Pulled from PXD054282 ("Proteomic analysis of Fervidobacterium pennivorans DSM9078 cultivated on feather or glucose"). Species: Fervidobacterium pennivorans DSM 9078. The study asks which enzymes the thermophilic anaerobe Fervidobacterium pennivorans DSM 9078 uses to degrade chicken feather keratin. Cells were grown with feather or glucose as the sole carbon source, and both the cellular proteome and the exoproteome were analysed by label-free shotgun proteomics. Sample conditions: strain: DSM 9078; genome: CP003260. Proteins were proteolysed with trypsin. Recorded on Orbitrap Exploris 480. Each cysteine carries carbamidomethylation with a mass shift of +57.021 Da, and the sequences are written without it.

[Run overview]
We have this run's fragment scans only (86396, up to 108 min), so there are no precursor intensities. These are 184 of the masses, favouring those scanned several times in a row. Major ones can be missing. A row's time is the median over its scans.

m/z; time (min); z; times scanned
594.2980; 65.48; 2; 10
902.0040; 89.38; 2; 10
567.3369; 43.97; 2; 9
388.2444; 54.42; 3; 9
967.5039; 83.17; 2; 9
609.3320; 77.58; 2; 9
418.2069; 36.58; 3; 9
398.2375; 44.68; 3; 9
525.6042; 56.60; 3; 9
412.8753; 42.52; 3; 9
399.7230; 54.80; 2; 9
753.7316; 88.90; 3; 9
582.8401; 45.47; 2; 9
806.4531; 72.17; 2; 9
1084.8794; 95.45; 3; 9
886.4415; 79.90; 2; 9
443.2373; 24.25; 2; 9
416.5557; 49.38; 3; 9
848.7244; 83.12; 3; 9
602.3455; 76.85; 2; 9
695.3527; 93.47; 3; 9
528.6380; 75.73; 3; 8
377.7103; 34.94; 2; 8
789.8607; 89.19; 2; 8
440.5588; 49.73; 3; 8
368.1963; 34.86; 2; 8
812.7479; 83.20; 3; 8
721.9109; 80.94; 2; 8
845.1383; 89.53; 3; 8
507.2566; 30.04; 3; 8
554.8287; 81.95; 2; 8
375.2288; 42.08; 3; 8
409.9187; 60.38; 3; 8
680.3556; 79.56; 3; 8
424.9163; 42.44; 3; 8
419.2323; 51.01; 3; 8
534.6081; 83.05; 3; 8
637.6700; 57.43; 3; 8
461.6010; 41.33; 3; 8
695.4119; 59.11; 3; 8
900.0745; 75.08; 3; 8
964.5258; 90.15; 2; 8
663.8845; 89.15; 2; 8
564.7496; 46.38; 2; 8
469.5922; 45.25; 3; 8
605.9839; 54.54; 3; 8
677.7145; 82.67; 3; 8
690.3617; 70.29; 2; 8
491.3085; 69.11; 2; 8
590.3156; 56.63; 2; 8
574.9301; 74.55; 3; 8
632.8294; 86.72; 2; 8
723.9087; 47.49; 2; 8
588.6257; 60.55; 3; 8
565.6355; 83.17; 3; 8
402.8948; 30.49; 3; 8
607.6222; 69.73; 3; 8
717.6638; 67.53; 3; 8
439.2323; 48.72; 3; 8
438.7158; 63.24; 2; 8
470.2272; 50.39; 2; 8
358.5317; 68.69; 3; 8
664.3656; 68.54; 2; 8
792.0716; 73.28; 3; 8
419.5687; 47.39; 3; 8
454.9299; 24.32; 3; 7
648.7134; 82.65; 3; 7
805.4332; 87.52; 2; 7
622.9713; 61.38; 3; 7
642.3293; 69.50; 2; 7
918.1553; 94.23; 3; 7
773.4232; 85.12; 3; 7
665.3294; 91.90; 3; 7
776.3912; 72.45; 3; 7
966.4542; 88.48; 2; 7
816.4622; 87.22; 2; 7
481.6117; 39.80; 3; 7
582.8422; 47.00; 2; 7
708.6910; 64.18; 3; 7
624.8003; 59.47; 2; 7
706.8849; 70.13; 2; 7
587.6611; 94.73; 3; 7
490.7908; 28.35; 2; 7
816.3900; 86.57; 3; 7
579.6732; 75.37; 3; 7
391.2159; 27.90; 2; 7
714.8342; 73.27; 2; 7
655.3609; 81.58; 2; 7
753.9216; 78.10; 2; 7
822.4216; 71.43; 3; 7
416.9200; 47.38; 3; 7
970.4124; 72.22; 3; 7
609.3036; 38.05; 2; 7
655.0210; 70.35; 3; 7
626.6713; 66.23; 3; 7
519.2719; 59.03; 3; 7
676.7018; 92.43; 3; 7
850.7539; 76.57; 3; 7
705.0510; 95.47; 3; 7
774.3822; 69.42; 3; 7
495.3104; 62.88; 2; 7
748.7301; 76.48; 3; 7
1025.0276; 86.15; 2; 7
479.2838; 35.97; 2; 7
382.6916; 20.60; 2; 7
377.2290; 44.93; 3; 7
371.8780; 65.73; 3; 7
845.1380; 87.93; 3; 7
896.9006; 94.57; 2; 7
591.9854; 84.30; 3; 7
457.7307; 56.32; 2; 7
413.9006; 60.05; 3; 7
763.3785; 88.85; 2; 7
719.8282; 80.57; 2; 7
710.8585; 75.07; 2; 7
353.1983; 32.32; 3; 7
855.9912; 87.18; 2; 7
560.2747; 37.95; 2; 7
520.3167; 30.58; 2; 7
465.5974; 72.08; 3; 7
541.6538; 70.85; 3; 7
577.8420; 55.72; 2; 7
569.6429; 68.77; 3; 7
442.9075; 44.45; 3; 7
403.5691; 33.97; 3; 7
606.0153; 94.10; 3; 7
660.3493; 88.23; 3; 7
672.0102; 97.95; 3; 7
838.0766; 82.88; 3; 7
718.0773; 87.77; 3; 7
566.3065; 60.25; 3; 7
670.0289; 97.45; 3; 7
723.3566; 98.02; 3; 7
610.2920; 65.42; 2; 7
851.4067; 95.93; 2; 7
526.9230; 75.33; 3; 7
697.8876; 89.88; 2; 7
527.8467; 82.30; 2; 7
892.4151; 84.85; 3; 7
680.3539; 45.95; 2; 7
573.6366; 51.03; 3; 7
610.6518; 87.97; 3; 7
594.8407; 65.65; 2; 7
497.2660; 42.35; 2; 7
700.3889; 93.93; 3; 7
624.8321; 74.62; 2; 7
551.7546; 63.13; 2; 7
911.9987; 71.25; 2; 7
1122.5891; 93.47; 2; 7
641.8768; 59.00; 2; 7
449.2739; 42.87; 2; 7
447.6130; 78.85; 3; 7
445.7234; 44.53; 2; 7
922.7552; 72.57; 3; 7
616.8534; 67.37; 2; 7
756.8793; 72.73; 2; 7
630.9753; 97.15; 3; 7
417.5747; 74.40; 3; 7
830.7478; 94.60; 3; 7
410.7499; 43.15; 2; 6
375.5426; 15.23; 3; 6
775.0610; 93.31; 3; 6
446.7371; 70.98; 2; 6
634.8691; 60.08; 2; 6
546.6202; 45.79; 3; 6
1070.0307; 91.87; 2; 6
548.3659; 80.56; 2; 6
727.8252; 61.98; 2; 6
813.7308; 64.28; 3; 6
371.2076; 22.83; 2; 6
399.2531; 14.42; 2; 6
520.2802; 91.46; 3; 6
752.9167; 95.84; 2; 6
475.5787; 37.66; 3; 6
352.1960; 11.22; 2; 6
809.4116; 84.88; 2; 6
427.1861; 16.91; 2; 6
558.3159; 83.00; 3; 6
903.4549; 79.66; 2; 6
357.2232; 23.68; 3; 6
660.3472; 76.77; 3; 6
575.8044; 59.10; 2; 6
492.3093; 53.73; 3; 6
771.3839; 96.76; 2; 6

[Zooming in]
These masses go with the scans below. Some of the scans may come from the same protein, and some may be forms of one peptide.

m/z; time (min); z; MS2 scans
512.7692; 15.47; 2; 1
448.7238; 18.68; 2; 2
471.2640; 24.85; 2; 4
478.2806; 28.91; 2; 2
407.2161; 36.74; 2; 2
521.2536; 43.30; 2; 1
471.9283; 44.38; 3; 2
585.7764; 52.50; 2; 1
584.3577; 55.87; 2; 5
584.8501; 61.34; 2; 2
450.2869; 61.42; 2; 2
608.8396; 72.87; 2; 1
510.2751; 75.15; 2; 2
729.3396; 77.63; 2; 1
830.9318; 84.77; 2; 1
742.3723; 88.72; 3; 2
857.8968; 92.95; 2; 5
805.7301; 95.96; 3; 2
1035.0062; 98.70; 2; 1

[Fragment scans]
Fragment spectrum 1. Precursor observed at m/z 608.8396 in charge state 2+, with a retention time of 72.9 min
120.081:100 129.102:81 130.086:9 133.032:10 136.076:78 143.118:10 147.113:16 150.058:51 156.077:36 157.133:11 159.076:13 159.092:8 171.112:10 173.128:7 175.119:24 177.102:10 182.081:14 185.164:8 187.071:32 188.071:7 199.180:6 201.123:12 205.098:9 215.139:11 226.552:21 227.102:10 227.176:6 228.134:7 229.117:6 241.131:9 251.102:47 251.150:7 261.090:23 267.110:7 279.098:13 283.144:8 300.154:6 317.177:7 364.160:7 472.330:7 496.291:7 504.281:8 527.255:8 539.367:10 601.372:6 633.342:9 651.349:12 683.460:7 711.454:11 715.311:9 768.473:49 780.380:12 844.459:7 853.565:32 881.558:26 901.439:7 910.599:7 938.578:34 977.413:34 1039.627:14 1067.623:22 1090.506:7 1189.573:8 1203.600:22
Peak assignments: 150.058 -> y1 | 279.098 -> y2 | 539.367 -> b5 | 711.454 -> b7 | 768.473 -> b8 | 881.558 -> b9 | 938.578 -> b10 | 1067.623 -> b11 | 261.090 -> y2-H2O | 683.460 -> a7 | 853.565 -> a9 | 1039.627 -> a11 | 228.134 -> internal GLG | 300.154 -> internal LGE
Call: GRLVLTAGLGEM
ID confidence: near certain
Other contenders: -

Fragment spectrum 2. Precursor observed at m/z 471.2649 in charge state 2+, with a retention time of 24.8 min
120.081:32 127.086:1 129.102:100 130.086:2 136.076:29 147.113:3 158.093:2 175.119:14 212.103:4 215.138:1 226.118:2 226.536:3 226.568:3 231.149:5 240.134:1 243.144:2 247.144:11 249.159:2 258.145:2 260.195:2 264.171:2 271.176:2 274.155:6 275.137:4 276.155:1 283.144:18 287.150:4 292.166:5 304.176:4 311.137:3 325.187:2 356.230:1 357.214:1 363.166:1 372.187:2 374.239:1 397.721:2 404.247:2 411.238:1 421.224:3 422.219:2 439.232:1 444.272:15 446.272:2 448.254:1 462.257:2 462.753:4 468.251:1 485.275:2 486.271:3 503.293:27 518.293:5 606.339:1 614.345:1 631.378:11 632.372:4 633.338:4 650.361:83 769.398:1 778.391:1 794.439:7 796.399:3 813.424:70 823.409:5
Peak assignments: 175.119 -> y1 | 446.272 -> y4 | 503.293 -> y5 | 650.361 -> y6 | 813.424 -> y7 | 292.166 -> b2 | 439.232 -> b3 | 158.093 -> y1-NH3 | 271.176 -> y2-NH3 | 486.271 -> y5-NH3 | 243.144 -> y5-H2O++ | 633.338 -> y6-NH3 | 796.399 -> y7-NH3 | 274.155 -> b2-H2O | 275.137 -> b2-NH3 | 421.224 -> b3-H2O | 264.171 -> a2 | 411.238 -> a3 | 462.257 -> precursor-H2O++ | 462.753 -> precursor-NH3++ | 215.138 -> internal TL | 283.144 -> internal YF-CO | 311.137 -> internal YF | 363.166 -> internal FGGT | 120.081 -> imm. F | 136.076 -> imm. Y
Call: KYFGGTLR
ID confidence: near certain
Other contenders: -

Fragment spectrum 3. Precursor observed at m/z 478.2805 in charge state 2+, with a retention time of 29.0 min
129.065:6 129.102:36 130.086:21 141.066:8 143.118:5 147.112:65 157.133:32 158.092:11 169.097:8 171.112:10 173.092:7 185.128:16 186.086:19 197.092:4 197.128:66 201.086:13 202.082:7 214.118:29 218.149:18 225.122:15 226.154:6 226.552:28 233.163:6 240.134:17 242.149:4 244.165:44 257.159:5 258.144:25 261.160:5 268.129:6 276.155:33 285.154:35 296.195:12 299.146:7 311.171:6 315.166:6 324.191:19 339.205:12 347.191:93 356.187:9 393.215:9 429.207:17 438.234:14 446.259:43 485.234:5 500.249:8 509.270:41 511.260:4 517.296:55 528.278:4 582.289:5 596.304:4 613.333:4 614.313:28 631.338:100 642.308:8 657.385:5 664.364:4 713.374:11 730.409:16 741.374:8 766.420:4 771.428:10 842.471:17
Peak assignments: 147.112 -> y1 | 244.165 -> y2 | 657.385 -> y6 | 771.428 -> y7 | 842.471 -> y8 | 185.128 -> b2 | 500.249 -> b5 | 613.333 -> b6 | 129.102 -> y1-H2O | 130.086 -> y1-NH3 | 226.154 -> y2-H2O | 596.304 -> b6-NH3 | 157.133 -> a2
Call: IANSNLVPK
ID confidence: near certain
Other contenders: -

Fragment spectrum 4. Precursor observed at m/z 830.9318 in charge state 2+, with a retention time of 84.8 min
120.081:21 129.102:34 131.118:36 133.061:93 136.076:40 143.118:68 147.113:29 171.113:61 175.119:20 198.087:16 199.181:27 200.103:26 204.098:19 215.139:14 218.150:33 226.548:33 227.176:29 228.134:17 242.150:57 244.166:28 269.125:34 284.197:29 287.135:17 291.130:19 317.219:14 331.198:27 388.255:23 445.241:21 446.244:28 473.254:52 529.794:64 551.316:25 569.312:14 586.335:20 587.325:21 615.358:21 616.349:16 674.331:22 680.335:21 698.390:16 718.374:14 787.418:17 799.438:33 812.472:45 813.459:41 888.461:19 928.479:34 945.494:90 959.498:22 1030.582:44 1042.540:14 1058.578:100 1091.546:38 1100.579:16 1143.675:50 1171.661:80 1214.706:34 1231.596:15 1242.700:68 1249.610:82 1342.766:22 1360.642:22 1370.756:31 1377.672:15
Peak assignments: 147.113 -> y1 | 218.150 -> y2 | 317.219 -> y3 | 388.255 -> y4 | 551.316 -> y5 | 698.390 -> y6 | 799.438 -> y7 | 928.479 -> y8 | 1091.546 -> y9 | 1249.610 -> y11 | 1377.672 -> y12 | 171.113 -> b2 | 284.197 -> b3 | 129.102 -> y1-H2O | 1231.596 -> y11-H2O | 1360.642 -> y12-NH3 | 680.335 -> y12-H2O++ | 143.118 -> a2 | 242.150 -> internal AVA | 269.125 -> internal QGT-H2O | 287.135 -> internal QGT | 120.081 -> imm. F | 136.076 -> imm. Y
Call: GILQGTYETFYAVAK
ID confidence: near certain
Other contenders: -

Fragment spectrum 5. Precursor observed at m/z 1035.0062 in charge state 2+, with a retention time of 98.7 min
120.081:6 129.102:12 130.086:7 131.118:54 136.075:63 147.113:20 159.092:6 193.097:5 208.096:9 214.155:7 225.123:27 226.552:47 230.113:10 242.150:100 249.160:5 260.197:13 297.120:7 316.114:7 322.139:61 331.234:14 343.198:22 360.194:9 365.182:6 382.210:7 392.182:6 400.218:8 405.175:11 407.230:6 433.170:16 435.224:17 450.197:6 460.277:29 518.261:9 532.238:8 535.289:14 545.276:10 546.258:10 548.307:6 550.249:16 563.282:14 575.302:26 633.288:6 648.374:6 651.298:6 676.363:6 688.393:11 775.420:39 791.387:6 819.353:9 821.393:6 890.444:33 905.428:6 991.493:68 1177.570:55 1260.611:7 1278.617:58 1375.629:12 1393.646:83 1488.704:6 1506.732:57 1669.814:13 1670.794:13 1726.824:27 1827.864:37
Peak assignments: 147.113 -> y1 | 260.197 -> y2 | 331.234 -> y3 | 460.277 -> y4 | 575.302 -> y5 | 688.393 -> y6 | 775.420 -> y7 | 890.444 -> y8 | 991.493 -> y9 | 1177.570 -> y10 | 1278.617 -> y11 | 1393.646 -> y12 | 1506.732 -> y13 | 1726.824 -> y15 | 1827.864 -> y16 | 242.150 -> b2 | 343.198 -> b3 | 400.218 -> b4 | 563.282 -> b5 | 676.363 -> b6 | 791.387 -> b7 | 129.102 -> y1-H2O | 130.086 -> y1-NH3 | 1260.611 -> y11-H2O | 1375.629 -> y12-H2O | 905.428 -> y16-H2O++ | 225.123 -> b2-NH3 | 382.210 -> b4-H2O | 545.276 -> b5-H2O | 546.258 -> b5-NH3 | 214.155 -> a2 | 535.289 -> a5 | 648.374 -> a6 | 230.113 -> internal QT | 316.114 -> internal DEA | 322.139 -> internal TGY | 392.182 -> internal YLD | 435.224 -> internal TGYL | 450.197 -> internal QTGY | 136.075 -> imm. Y | 159.092 -> imm. W
Call: LQTGYLDTWTDSLDEALK
ID confidence: near certain
Other contenders: -

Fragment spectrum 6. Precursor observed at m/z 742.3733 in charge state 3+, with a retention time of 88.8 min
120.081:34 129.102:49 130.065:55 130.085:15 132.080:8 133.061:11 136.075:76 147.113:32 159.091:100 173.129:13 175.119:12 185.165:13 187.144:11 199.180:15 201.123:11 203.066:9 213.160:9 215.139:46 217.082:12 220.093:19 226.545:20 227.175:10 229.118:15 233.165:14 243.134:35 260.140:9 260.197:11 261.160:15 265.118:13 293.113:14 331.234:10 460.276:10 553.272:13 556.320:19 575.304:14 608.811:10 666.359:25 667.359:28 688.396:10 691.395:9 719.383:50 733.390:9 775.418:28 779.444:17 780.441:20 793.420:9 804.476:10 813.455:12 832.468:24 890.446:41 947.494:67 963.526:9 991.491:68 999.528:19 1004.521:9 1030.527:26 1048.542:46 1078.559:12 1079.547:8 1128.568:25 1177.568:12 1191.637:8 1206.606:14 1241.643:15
Against scan 5, the neutral mass is about 156.10 Da heavier. Shared peaks include scan 5's y2, y3, y4, y5, y7, y8, y9 and y10. Moved by the same mass: that scan's b4 to 556.320 (b5 here), b5 to 719.383 (b6 here), b6 to 832.468 (b7 here), b7 to 947.494 (b8 here).
Peak assignments: 147.113 -> y1 | 260.197 -> y2 | 331.234 -> y3 | 460.276 -> y4 | 575.304 -> y5 | 775.418 -> y7 | 890.446 -> y8 | 991.491 -> y9 | 1177.568 -> y10 | 556.320 -> b5 | 719.383 -> b6 | 832.468 -> b7 | 947.494 -> b8 | 1048.542 -> b9 | 129.102 -> y1-H2O | 130.085 -> y1-NH3 | 1030.527 -> b9-H2O | 608.811 -> b10-H2O++ | 804.476 -> a7 | 173.129 -> internal SL-CO | 201.123 -> internal SL | 203.066 -> internal DS | 217.082 -> internal DT | 229.118 -> internal LD | 136.075 -> imm. Y | 159.091 -> imm. W
Call: RLQTGYLDTWTDSLDEALK
ID confidence: near certain
Other contenders: -

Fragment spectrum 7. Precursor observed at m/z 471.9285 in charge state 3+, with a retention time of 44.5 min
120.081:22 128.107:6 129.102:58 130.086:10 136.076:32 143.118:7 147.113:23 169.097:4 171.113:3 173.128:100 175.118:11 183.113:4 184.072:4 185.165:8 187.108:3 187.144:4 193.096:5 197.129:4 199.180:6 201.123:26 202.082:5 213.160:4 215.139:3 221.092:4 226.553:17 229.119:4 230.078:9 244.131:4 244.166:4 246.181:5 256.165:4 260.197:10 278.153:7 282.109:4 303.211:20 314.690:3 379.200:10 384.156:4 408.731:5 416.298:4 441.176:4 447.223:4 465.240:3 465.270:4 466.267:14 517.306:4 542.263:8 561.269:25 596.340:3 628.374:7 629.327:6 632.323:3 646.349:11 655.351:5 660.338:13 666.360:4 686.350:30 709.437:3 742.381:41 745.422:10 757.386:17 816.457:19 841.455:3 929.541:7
Peak assignments: 175.118 -> y1 | 303.211 -> y2 | 517.306 -> y4 | 646.349 -> y5 | 745.422 -> y6 | 816.457 -> y7 | 408.731 -> y7++ | 929.541 -> y8 | 465.270 -> y8++ | 230.078 -> b2 | 629.327 -> y5-NH3 | 202.082 -> a2
Call: NDGVVIAVEVDKR
ID confidence: near certain
Other contenders: -

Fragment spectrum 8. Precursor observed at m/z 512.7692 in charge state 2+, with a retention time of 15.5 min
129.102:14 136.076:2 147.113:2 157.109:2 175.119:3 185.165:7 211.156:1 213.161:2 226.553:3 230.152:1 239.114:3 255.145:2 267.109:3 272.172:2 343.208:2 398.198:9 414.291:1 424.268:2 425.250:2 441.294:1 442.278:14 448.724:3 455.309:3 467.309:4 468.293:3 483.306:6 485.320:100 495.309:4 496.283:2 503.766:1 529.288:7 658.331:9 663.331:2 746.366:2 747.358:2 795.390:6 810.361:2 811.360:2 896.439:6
Peak assignments: 175.119 -> y1 | 272.172 -> y2 | 343.208 -> y3 | 529.288 -> y4 | 658.331 -> y5 | 795.390 -> y6 | 398.198 -> y6++ | 896.439 -> y7 | 448.724 -> y7++ | 230.152 -> b2 | 157.109 -> y1-H2O | 255.145 -> y2-NH3 | 503.766 -> precursor-H2O++
Call: KTHEWAPR
ID confidence: near certain
Other contenders: -

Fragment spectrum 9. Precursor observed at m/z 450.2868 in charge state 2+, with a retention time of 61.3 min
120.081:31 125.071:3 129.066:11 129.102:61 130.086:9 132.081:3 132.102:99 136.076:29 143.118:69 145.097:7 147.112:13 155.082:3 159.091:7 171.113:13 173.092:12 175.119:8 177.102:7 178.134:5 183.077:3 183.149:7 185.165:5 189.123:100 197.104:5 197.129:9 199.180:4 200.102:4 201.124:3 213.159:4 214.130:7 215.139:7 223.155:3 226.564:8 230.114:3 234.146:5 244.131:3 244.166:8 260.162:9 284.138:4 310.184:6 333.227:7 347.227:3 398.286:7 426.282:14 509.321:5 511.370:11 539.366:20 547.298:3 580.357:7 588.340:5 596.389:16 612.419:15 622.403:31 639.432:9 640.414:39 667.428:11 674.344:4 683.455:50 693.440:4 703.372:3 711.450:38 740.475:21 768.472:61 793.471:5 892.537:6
Relative to scan 1, the neutral mass is about 317.11 Da lighter. The peaks in common include scan 1's b5, b7 and b8.
Peak assignments: 132.102 -> y1 | 189.123 -> y2 | 260.162 -> y3 | 214.130 -> b2 | 426.282 -> b4 | 539.366 -> b5 | 640.414 -> b6 | 711.450 -> b7 | 768.472 -> b8 | 171.113 -> y2-H2O | 197.104 -> b2-NH3 | 310.184 -> b3-NH3 | 622.403 -> b6-H2O | 693.440 -> b7-H2O | 347.227 -> b7-H2O++ | 398.286 -> a4 | 511.370 -> a5 | 612.419 -> a6 | 683.455 -> a7 | 740.475 -> a8 | 129.066 -> internal AG | 145.097 -> internal TA-CO | 155.082 -> internal TA-H2O | 173.092 -> internal TA | 185.165 -> internal LV-CO | 197.129 -> internal LT-H2O | 213.159 -> internal LV | 215.139 -> internal LT | 230.114 -> internal TAG
Call: GRLVLTAGL
ID confidence: near certain
Other contenders: -

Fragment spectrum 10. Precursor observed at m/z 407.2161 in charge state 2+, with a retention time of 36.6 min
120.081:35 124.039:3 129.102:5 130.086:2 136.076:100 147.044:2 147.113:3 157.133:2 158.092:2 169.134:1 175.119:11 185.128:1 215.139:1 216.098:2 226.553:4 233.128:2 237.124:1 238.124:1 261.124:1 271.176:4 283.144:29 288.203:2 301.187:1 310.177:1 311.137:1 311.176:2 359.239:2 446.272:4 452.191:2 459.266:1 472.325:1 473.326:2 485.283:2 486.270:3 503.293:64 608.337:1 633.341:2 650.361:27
Against scan 2, the neutral mass is about 128.10 Da lighter. Shared peaks include that scan's y1, y4, y5 and y6. Moved by the same mass: scan 2's b3 to 311.137 (b2 here).
Peak assignments: 175.119 -> y1 | 288.203 -> y2 | 446.272 -> y4 | 503.293 -> y5 | 650.361 -> y6 | 311.137 -> b2 | 158.092 -> y1-NH3 | 271.176 -> y2-NH3 | 485.283 -> y5-H2O | 486.270 -> y5-NH3 | 633.341 -> y6-NH3 | 283.144 -> a2 | 215.139 -> internal TL | 216.098 -> internal GGT | 120.081 -> imm. F | 136.076 -> imm. Y
Call: YFGGTLR
ID confidence: near certain
Other contenders: -

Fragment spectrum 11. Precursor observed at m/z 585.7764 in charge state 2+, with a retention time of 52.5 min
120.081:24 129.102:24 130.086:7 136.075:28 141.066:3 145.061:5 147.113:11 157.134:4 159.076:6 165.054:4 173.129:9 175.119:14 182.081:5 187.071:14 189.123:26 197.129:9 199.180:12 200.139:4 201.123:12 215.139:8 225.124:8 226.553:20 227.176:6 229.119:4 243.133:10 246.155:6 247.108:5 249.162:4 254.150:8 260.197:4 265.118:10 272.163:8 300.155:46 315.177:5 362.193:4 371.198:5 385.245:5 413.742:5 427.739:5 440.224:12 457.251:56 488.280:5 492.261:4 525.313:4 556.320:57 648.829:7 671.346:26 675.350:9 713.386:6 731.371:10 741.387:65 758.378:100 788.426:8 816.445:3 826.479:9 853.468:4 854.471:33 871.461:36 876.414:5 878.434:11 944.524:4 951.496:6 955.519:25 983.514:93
Peak assignments: 175.119 -> y1 | 246.155 -> y2 | 488.280 -> y4 | 731.371 -> y6 | 878.434 -> y7 | 265.118 -> a2 | 120.081 -> imm. F | 136.075 -> imm. Y
Call: EYFNELEAR
ID confidence: toss-up
Other contenders: -

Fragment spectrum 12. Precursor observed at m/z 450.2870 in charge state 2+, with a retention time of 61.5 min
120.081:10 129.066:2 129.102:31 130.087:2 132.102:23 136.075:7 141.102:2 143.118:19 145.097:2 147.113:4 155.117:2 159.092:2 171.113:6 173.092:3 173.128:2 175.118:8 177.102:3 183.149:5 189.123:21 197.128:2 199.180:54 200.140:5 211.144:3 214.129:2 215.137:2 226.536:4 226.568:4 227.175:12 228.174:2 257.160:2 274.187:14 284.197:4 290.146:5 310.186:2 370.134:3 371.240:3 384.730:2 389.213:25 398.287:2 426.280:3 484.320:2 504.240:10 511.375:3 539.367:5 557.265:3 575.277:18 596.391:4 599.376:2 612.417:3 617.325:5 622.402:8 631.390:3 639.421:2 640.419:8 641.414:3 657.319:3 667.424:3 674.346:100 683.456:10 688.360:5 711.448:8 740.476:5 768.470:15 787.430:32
The same precursor as scan 9 and at about the same time. Shared peaks include scan 9's b2, b4, b5, b6, b7, b8, y1 and y2.
Peak assignments: 132.102 -> y1 | 189.123 -> y2 | 214.129 -> b2 | 426.280 -> b4 | 539.367 -> b5 | 640.419 -> b6 | 711.448 -> b7 | 768.470 -> b8 | 171.113 -> y2-H2O | 310.186 -> b3-NH3 | 622.402 -> b6-H2O | 398.287 -> a4 | 612.417 -> a6 | 683.456 -> a7 | 740.476 -> a8
Call: GRLVLTAGL
ID confidence: near certain
Other contenders: -

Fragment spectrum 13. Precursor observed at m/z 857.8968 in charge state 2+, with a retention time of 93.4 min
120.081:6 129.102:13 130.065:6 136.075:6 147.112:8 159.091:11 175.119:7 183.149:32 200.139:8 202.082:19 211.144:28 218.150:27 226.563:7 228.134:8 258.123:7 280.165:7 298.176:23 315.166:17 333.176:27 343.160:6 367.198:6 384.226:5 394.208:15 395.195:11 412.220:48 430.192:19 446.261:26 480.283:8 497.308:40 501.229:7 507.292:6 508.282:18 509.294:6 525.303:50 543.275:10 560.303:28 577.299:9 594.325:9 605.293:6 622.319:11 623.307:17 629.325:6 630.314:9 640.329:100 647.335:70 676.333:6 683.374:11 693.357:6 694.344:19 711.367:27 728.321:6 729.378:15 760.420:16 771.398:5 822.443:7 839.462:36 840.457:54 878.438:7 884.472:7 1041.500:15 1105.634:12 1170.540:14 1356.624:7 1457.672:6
Peak assignments: 175.119 -> y1 | 878.438 -> y7 | 1041.500 -> y8 | 1170.540 -> y9 | 1356.624 -> y10 | 1457.672 -> y11 | 258.123 -> b2 | 120.081 -> imm. F | 136.075 -> imm. Y | 159.091 -> imm. W
Call: WATWEYFNELEAR
ID confidence: very likely
Other contenders: -

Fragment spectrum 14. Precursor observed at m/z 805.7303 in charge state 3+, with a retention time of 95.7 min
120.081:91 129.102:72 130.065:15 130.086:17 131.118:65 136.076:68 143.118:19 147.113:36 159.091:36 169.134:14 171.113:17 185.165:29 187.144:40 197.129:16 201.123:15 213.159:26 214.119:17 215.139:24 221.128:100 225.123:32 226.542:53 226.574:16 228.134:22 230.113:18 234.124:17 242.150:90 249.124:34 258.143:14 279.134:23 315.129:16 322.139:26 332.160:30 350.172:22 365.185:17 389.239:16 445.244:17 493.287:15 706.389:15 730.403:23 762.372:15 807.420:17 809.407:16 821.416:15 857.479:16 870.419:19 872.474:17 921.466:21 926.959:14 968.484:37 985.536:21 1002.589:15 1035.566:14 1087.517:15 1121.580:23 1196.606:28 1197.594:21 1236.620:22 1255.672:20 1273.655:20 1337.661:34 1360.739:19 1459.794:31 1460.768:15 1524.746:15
Relative to scan 5, the neutral mass is about 346.17 Da heavier. Shared peaks include scan 5's b2 and y1. Moved by the same mass: that scan's y5 to 921.466 (y8 here), y7 to 1121.580 (y10 here), y8 to 1236.620 (y11 here), y9 to 1337.661 (y12 here).
Peak assignments: 147.113 -> y1 | 365.185 -> y3 | 493.287 -> y4 | 921.466 -> y8 | 1121.580 -> y10 | 1236.620 -> y11 | 1337.661 -> y12 | 762.372 -> y13++ | 870.419 -> y15++ | 926.959 -> y16++ | 1087.517 -> y19++ | 242.150 -> b2 | 129.102 -> y1-H2O | 130.086 -> y1-NH3 | 201.123 -> y2-NH3 | 1273.655 -> y12-CH4SO | 225.123 -> b2-NH3 | 322.139 -> internal TGY | 136.076 -> imm. Y | 159.091 -> imm. W
Call: LQTGYLDTWTDSLDEALKM[+15.9949]AK
ID confidence: near certain
Other contenders: -

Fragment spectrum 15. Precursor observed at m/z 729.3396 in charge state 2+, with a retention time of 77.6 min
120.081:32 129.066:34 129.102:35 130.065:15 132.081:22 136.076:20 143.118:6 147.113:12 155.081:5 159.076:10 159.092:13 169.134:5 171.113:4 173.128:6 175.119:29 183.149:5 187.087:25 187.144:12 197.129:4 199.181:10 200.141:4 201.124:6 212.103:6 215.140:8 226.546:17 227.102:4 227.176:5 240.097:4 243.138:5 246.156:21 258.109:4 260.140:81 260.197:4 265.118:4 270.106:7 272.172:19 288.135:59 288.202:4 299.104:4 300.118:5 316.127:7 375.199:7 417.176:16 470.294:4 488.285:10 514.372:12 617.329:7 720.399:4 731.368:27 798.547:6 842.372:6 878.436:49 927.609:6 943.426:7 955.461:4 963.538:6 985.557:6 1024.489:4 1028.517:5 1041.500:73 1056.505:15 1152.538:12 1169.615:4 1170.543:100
Against scan 13, the neutral mass is about 257.11 Da lighter. Shared peaks include that scan's y1, y7, y8 and y9.
Peak assignments: 175.119 -> y1 | 246.156 -> y2 | 375.199 -> y3 | 488.285 -> y4 | 617.329 -> y5 | 731.368 -> y6 | 878.436 -> y7 | 1041.500 -> y8 | 1170.543 -> y9 | 288.135 -> b2 | 417.176 -> b3 | 1152.538 -> y9-H2O | 260.140 -> a2 | 316.127 -> internal WE | 120.081 -> imm. F | 136.076 -> imm. Y | 159.092 -> imm. W
Call: TWEYFNELEAR
ID confidence: near certain
Other contenders: -

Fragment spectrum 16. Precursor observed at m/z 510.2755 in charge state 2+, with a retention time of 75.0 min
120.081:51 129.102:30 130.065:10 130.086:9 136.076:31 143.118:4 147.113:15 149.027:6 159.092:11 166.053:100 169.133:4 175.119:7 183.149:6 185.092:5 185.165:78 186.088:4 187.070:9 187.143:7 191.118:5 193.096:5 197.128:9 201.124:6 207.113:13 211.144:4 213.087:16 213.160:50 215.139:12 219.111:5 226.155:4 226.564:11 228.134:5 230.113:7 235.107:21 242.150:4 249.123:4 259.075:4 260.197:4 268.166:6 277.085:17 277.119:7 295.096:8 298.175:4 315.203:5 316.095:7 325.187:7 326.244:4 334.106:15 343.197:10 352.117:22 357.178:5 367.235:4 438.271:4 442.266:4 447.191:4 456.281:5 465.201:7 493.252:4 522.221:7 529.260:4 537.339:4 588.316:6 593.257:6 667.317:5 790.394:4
Peak assignments: 166.053 -> y1 | 295.096 -> y2 | 352.117 -> y3 | 465.201 -> y4 | 522.221 -> y5 | 593.257 -> y6 | 213.160 -> b2 | 326.244 -> b3 | 277.085 -> y2-H2O | 334.106 -> y3-H2O | 447.191 -> y4-H2O | 529.260 -> y6-CH4SO | 537.339 -> b6-H2O | 185.165 -> a2 | 187.070 -> internal GE | 187.143 -> internal LT-CO | 197.128 -> internal LT-H2O | 215.139 -> internal LT | 228.134 -> internal GLG | 230.113 -> internal TAG | 242.150 -> internal AGL | 343.197 -> internal LTAG | 357.178 -> internal GLGE
Call: LVLTAGLGEM[+15.9949]
ID confidence: near certain
Other contenders: -

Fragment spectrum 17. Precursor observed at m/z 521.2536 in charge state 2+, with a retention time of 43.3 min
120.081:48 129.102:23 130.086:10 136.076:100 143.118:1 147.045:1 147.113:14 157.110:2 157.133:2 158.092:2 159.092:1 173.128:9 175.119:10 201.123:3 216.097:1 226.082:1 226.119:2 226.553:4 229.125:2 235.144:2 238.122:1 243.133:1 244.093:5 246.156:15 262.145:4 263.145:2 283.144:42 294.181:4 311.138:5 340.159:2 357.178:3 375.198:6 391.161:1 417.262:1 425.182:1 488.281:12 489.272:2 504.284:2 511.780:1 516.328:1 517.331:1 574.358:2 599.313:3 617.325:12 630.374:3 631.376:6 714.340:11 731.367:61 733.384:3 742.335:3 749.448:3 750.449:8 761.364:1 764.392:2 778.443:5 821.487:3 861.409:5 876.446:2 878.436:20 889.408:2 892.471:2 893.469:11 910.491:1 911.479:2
Compared with scan 15, this peptide measures about 416.17 Da lighter. Recurring here: scan 15's y1, y2, y3, y4, y5, y6 and y7.
Peak assignments: 175.119 -> y1 | 246.156 -> y2 | 375.198 -> y3 | 488.281 -> y4 | 617.325 -> y5 | 731.367 -> y6 | 878.436 -> y7 | 311.138 -> b2 | 425.182 -> b3 | 157.110 -> y1-H2O | 158.092 -> y1-NH3 | 599.313 -> y5-H2O | 714.340 -> y6-NH3 | 861.409 -> y7-NH3 | 283.144 -> a2 | 216.097 -> internal NE-CO | 226.082 -> internal NE-H2O | 243.133 -> internal EL | 244.093 -> internal NE | 357.178 -> internal NEL | 391.161 -> internal FNE | 120.081 -> imm. F | 136.076 -> imm. Y
Call: YFNELEAR
ID confidence: near certain
Other contenders: -

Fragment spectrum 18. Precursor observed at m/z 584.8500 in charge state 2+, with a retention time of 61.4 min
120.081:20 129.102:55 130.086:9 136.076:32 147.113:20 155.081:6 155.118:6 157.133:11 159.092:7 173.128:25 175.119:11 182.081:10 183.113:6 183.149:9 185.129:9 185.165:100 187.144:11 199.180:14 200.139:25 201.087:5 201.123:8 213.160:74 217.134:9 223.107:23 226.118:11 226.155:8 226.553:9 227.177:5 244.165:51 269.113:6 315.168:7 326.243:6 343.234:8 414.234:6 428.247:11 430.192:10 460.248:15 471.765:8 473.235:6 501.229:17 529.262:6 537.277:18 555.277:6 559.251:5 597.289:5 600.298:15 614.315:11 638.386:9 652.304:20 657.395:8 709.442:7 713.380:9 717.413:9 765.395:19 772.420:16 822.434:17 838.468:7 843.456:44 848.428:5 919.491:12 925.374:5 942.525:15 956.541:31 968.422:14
Against scan 3, this peptide measures about 213.14 Da heavier. Recurring here: scan 3's y1, y2 and y6. Shifted by that mass: that scan's b5 to 713.380 (b7 here).
Peak assignments: 147.113 -> y1 | 244.165 -> y2 | 343.234 -> y3 | 657.395 -> y6 | 772.420 -> y7 | 843.456 -> y8 | 956.541 -> y9 | 213.160 -> b2 | 326.243 -> b3 | 713.380 -> b7 | 129.102 -> y1-H2O | 130.086 -> y1-NH3 | 226.155 -> y2-H2O | 185.165 -> a2 | 315.168 -> internal SNL | 414.234 -> internal SNLV | 430.192 -> internal N[+0.9840]SNL
Call: VLIAN[+0.9840]SNLVPK
ID confidence: very likely
Other contenders: VLIANSN[+0.9840]LVPK [long shot]

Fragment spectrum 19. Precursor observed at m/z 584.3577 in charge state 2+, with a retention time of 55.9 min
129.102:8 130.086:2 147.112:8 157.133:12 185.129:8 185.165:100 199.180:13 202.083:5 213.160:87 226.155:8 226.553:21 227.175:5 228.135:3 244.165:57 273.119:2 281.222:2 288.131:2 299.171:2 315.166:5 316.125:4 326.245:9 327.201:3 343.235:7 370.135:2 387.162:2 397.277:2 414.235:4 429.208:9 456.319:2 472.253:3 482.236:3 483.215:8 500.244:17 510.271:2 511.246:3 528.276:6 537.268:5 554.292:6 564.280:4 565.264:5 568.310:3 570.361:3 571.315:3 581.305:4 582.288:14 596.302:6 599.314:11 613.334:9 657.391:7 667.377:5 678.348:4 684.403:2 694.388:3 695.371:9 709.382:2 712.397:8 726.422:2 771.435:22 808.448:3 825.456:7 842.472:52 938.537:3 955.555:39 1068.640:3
Relative to scan 18, the neutral mass is about 0.98 Da lighter. Shared peaks include that scan's b2, b3, y1, y2, y3 and y6. Shifted by that mass: scan 18's b7 to 712.397, y7 to 771.435, y8 to 842.472, y9 to 955.555.
Peak assignments: 147.112 -> y1 | 244.165 -> y2 | 343.235 -> y3 | 456.319 -> y4 | 570.361 -> y5 | 657.391 -> y6 | 771.435 -> y7 | 842.472 -> y8 | 955.555 -> y9 | 1068.640 -> y10 | 213.160 -> b2 | 326.245 -> b3 | 397.277 -> b4 | 712.397 -> b7 | 129.102 -> y1-H2O | 130.086 -> y1-NH3 | 226.155 -> y2-H2O | 938.537 -> y9-NH3 | 694.388 -> b7-H2O | 695.371 -> b7-NH3 | 808.448 -> b8-NH3 | 185.165 -> a2 | 684.403 -> a7 | 157.133 -> internal IA-CO | 185.129 -> internal IA | 199.180 -> internal LI-CO | 202.083 -> internal NS | 227.175 -> internal LI | 228.135 -> internal NL | 273.119 -> internal ANS | 299.171 -> internal IAN | 315.166 -> internal SNL | 316.125 -> internal NSN | 327.201 -> internal NLV | 387.162 -> internal ANSN | 414.235 -> internal SNLV | 429.208 -> internal NSNL
Call: VLIANSNLVPK
ID confidence: near certain
Other contenders: -

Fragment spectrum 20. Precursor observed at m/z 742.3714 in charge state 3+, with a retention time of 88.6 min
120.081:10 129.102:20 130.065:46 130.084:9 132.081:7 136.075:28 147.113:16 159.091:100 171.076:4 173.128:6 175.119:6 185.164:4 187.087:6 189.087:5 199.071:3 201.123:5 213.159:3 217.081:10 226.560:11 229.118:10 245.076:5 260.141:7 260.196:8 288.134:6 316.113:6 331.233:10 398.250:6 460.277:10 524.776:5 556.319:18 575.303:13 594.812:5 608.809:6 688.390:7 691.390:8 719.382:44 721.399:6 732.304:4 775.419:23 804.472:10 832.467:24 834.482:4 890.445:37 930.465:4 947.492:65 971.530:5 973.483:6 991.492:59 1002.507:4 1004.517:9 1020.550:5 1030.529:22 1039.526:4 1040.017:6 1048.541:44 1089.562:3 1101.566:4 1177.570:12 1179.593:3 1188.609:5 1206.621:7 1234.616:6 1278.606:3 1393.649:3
The same precursor as scan 6 and at about the same time. Shared peaks include scan 6's y2, y3, y4, y5, y7, y8, y9 and y10.
Peak assignments: 147.113 -> y1 | 260.196 -> y2 | 331.233 -> y3 | 460.277 -> y4 | 575.303 -> y5 | 688.390 -> y6 | 775.419 -> y7 | 890.445 -> y8 | 991.492 -> y9 | 1177.570 -> y10 | 1393.649 -> y12 | 398.250 -> b3 | 556.319 -> b5 | 719.382 -> b6 | 832.467 -> b7 | 947.492 -> b8 | 1048.541 -> b9 | 524.776 -> b9++ | 1234.616 -> b10 | 129.102 -> y1-H2O | 130.084 -> y1-NH3 | 973.483 -> y9-H2O | 930.465 -> b8-NH3 | 1030.529 -> b9-H2O | 608.809 -> b10-H2O++ | 691.390 -> a6 | 804.472 -> a7 | 1020.550 -> a9 | 1206.621 -> a10 | 173.128 -> internal SL-CO | 189.087 -> internal DT-CO | 199.071 -> internal DT-H2O | 201.123 -> internal SL | 217.081 -> internal DT | 229.118 -> internal LD | 245.076 -> internal DE | 260.141 -> internal TW-CO | 288.134 -> internal TW | 316.113 -> internal DEA | 136.075 -> imm. Y | 159.091 -> imm. W
Call: RLQTGYLDTWTDSLDEALK
ID confidence: near certain
Other contenders: -

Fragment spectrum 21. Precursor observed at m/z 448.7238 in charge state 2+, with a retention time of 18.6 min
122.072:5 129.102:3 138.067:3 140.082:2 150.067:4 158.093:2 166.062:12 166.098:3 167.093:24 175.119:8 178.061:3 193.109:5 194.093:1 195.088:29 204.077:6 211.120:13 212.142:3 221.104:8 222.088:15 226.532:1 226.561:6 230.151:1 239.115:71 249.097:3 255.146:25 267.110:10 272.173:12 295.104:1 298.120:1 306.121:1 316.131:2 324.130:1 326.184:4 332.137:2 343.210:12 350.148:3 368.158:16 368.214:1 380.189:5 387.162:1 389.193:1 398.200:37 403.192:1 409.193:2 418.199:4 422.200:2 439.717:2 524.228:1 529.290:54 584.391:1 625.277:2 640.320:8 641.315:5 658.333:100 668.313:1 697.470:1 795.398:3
Against scan 8, this peptide measures about 128.09 Da lighter. The peaks in common include that scan's y1, y2, y3, y4, y5, y6 and y6++.
Peak assignments: 175.119 -> y1 | 272.173 -> y2 | 343.210 -> y3 | 529.290 -> y4 | 658.333 -> y5 | 795.398 -> y6 | 398.200 -> y6++ | 239.115 -> b2 | 368.158 -> b3 | 625.277 -> b5 | 158.093 -> y1-NH3 | 255.146 -> y2-NH3 | 326.184 -> y3-NH3 | 640.320 -> y5-H2O | 389.193 -> y6-H2O++ | 221.104 -> b2-H2O | 350.148 -> b3-H2O | 211.120 -> a2 | 439.717 -> precursor-H2O++ | 249.097 -> internal HE-H2O | 267.110 -> internal HE | 298.120 -> internal EW-H2O | 316.131 -> internal EW | 524.228 -> internal HEWA
Call: THEWAPR
ID confidence: near certain
Other contenders: -

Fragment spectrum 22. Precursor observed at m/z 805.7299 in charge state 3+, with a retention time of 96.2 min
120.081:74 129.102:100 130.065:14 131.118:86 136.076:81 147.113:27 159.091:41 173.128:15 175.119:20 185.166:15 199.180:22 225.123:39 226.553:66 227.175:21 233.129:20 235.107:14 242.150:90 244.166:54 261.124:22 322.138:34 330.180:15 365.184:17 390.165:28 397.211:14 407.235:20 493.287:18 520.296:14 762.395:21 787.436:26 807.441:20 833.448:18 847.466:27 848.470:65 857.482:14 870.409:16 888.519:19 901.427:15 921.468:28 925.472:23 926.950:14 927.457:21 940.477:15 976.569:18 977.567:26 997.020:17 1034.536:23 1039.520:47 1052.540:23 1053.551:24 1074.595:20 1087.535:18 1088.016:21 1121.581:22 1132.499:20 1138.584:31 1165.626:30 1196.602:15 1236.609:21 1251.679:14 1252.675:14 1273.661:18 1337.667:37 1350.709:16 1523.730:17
Same precursor as scan 14 and at about the same time. The peaks in common include that scan's y3, y4, y8, y10, y11, y12, y15++ and y16++.
Peak assignments: 147.113 -> y1 | 365.184 -> y3 | 493.287 -> y4 | 921.468 -> y8 | 1034.536 -> y9 | 1121.581 -> y10 | 1236.609 -> y11 | 1337.667 -> y12 | 1523.730 -> y13 | 870.409 -> y15++ | 926.950 -> y16++ | 242.150 -> b2 | 129.102 -> y1-H2O | 1273.661 -> y12-CH4SO | 225.123 -> b2-NH3 | 322.138 -> internal TGY | 136.076 -> imm. Y | 159.091 -> imm. W | 927.457 -> y16++ iso1
Call: LQTGYLDTWTDSLDEALKM[+15.9949]AK
ID confidence: near certain
Other contenders: -
Probably co-isolated: KAIKDFFDSILVNYNQLYPK [z=3] - 244.166 -> y2 | 925.472 -> y7 | 1039.520 -> y8 | 1052.540 -> b9 | 1138.584 -> y9 | 1165.626 -> b10

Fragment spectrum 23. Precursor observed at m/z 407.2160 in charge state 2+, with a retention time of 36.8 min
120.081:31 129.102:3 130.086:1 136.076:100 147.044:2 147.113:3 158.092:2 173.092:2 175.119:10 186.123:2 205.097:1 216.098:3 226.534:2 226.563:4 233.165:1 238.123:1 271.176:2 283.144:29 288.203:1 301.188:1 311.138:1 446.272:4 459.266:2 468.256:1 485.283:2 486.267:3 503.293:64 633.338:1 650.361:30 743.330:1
The same precursor as scan 10 and at about the same time. The peaks in common include that scan's b2, y1, y2, y4, y5 and y6.
Peak assignments: 175.119 -> y1 | 288.203 -> y2 | 446.272 -> y4 | 503.293 -> y5 | 650.361 -> y6 | 311.138 -> b2 | 158.092 -> y1-NH3 | 271.176 -> y2-NH3 | 485.283 -> y5-H2O | 486.267 -> y5-NH3 | 633.338 -> y6-NH3 | 283.144 -> a2 | 205.097 -> internal FG | 216.098 -> internal GGT | 120.081 -> imm. F | 136.076 -> imm. Y
Call: YFGGTLR
ID confidence: near certain
Other contenders: -

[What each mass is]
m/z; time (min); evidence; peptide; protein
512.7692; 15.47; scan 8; KTHEWAPR; hutU
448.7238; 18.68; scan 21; THEWAPR; hutU
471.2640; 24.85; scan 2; KYFGGTLR; hutU
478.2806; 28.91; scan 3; IANSNLVPK; hutU
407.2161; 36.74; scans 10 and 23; YFGGTLR; hutU
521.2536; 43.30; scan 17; YFNELEAR; hutU
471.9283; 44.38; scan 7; NDGVVIAVEVDKR; hutU
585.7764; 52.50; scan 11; EYFNELEAR (uncertain); hutU, if the peptide is right
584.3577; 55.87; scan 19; VLIANSNLVPK; hutU
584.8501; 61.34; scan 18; VLIAN[+0.9840]SNLVPK (site uncertain); hutU
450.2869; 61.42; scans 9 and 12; GRLVLTAGL; hutU
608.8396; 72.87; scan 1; GRLVLTAGLGEM; hutU
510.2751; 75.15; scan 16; LVLTAGLGEM[+15.9949]; hutU
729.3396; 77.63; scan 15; TWEYFNELEAR; hutU
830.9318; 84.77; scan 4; GILQGTYETFYAVAK; hutU
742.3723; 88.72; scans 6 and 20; RLQTGYLDTWTDSLDEALK; hutU
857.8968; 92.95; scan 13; WATWEYFNELEAR; hutU
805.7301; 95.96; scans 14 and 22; LQTGYLDTWTDSLDEALKM[+15.9949]AK; hutU
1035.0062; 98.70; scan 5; LQTGYLDTWTDSLDEALK; hutU

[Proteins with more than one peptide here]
- Scans 1, 2, 3, 4, 5, 6, 7, 8, 9, 10, 12, 13, 14, 15, 16, 17, 18, 19, 20, 21, 22 and 23: 17 peptides of Urocanate hydratase (hutU, H9UEG2). These scans cover residues 86-117, 137-171, 182-194 and 199-220 of its 551 residues. Scan 11 may belong here too.